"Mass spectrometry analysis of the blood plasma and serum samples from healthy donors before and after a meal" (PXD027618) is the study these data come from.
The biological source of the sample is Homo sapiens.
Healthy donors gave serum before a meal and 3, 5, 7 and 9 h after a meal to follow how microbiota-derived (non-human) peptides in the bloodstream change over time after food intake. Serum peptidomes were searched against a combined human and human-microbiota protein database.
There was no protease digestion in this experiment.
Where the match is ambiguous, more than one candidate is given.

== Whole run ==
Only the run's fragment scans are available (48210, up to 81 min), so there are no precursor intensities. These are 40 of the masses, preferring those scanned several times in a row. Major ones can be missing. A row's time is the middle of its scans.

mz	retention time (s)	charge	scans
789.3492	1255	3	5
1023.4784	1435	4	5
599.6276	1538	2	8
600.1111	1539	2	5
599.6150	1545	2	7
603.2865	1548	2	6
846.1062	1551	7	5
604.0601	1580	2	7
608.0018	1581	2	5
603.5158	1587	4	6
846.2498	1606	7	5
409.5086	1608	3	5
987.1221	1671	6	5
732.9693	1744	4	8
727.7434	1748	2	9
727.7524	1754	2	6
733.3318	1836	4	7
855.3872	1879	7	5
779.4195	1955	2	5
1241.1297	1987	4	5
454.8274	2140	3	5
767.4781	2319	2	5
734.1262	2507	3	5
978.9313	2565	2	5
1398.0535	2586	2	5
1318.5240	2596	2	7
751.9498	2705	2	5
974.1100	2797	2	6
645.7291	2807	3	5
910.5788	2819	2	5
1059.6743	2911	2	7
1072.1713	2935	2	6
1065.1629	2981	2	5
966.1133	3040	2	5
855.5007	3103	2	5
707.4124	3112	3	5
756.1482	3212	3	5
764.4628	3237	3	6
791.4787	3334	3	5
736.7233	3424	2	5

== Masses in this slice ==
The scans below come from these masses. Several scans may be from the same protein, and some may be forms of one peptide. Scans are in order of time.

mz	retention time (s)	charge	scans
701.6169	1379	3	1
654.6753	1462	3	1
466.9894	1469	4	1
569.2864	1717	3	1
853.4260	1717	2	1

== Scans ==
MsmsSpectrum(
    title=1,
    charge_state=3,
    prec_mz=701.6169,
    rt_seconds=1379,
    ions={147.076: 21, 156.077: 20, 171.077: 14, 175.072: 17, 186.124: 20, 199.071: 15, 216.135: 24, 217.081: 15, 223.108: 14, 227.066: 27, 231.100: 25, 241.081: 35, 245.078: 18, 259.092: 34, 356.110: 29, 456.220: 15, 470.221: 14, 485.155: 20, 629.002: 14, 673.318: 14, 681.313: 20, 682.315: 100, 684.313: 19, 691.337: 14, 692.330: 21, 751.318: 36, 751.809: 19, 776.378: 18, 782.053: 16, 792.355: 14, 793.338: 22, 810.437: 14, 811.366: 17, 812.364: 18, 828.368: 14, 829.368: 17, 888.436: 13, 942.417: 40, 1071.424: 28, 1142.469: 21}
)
Assignments: 156.077: y1, 186.124: int(KG), 217.081: a2, 227.066: b2-H2O, 231.100: int(TE), 241.081: int(EE-H2O), 245.078: b2, 259.092: int(EE), 356.110: b3-H2O, 456.220: y4, 470.221: int(PEDK), 485.155: b4-H2O, 682.315: y6, 751.318: y13++, 793.338: y7-H2O, 811.366: y7, 812.364: y7 iso1, 942.417: y8, 1071.424: y9, 1142.469: y10
Proposed peptide: EDEEVTEEAEMEPEDKGH (high)
Source protein: Tubulin beta-1 chain (TUBB1, Q9H4B7)

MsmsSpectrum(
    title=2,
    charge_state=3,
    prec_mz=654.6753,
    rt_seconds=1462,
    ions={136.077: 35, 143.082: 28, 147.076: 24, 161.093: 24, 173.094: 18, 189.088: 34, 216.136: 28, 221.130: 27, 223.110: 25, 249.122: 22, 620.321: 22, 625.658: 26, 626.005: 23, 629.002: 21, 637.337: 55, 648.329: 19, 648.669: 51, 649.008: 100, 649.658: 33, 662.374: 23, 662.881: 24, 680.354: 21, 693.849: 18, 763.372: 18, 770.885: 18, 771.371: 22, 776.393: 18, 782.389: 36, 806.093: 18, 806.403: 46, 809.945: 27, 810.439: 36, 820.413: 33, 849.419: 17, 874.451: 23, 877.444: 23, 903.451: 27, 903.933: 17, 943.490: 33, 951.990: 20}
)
Assignments: no ion series assigned
Proposed peptide: unassigned

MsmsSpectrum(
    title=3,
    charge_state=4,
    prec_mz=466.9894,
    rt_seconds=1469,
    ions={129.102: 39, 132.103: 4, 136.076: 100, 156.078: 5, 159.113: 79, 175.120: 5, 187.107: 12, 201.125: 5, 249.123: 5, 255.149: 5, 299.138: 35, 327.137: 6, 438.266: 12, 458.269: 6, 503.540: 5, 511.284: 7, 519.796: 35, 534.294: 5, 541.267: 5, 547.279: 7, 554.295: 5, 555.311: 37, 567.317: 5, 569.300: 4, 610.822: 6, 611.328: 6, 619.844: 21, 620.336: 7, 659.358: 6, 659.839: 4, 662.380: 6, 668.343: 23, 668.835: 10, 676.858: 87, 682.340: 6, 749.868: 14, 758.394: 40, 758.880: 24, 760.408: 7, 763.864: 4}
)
Assignments: 136.076: immonium Y, 159.113: a2, 175.120: y1, 187.107: b2, 255.149: y2-NH3, 438.266: y7++, 511.284: y8-NH3++, 519.796: y8++, 534.294: y4, 555.311: y9++, 610.822: y10-H2O++, 611.328: y10-NH3++, 619.844: y10++, 668.343: y11-NH3++, 676.858: y11++, 749.868: y12-NH3++, 758.394: y12++
Proposed peptide: SVYYNEAYGRKYVPR (high)
Source protein: Tubulin beta-1 chain (TUBB1, Q9H4B7)

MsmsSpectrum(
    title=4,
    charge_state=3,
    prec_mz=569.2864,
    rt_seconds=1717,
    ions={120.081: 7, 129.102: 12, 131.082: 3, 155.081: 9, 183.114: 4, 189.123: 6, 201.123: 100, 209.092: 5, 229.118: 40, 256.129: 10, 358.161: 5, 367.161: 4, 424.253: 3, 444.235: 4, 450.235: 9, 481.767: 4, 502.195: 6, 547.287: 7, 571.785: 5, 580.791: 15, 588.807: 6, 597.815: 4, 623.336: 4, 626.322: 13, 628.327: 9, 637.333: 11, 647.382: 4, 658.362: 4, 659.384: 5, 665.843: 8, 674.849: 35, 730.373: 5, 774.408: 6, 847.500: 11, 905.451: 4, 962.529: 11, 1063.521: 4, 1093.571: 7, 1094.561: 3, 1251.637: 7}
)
Assignments: 155.081: int(PG), 189.123: y2, 201.123: a2, 229.118: b2, 256.129: int(PGT), 358.161: b3, 424.253: y8++, 450.235: y13+++, 481.767: y9++, 502.195: int(PGTMD), 547.287: y10++, 588.807: y11-H2O++, 597.815: y11++, 626.322: y12++, 647.382: y6, 665.843: y13-H2O++, 674.849: y13++, 847.500: y8, 962.529: y9, 1093.571: y10, 1251.637: y12
Proposed peptide: DLEPGTMDSIRSSKLG (high)
Source protein: Tubulin beta-1 chain (TUBB1, Q9H4B7)

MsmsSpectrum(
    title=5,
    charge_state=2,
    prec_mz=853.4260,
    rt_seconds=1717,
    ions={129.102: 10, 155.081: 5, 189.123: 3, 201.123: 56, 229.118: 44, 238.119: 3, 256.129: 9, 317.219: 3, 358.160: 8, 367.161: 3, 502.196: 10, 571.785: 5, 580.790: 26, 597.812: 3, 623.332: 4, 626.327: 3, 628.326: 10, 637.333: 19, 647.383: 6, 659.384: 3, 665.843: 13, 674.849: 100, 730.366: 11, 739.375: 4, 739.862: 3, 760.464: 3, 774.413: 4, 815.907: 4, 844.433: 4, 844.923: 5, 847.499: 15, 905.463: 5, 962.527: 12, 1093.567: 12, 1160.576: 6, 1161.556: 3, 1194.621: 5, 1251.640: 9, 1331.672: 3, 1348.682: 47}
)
The same neutral mass as scan 4, at another charge and at about the same time. Shared peaks include that scan's y6, y8, y9, y10, y11++, y12, y12++ and y13++.
Assignments: 155.081: int(PG), 189.123: y2, 201.123: a2, 229.118: b2, 238.119: int(PGT-H2O), 256.129: int(PGT), 317.219: y3, 358.160: b3, 502.196: int(PGTMD), 597.812: y11++, 626.327: y12++, 647.383: y6, 665.843: y13-H2O++, 674.849: y13++, 730.366: y14-H2O++, 739.375: y14++, 760.464: y7, 815.907: b15++, 844.433: p-H2O++, 844.923: p-NH3++, 847.499: y8, 962.527: y9, 1093.567: y10, 1194.621: y11, 1251.640: y12, 1331.672: y13-NH3, 1348.682: y13
Proposed peptide: DLEPGTMDSIRSSKLG (high)
Source protein: Tubulin beta-1 chain (TUBB1, Q9H4B7)

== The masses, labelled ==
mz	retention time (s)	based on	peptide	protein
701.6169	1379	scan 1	EDEEVTEEAEMEPEDKGH	TUBB1
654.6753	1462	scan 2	unknown	-
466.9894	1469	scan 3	SVYYNEAYGRKYVPR	TUBB1
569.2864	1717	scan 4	DLEPGTMDSIRSSKLG	TUBB1
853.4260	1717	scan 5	DLEPGTMDSIRSSKLG	TUBB1

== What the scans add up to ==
- Scans 1, 3, 4 and 5: 3 peptides of Tubulin beta-1 chain (TUBB1, Q9H4B7). These scans cover residues 48-62, 67-82 and 434-451 of its 451 residues.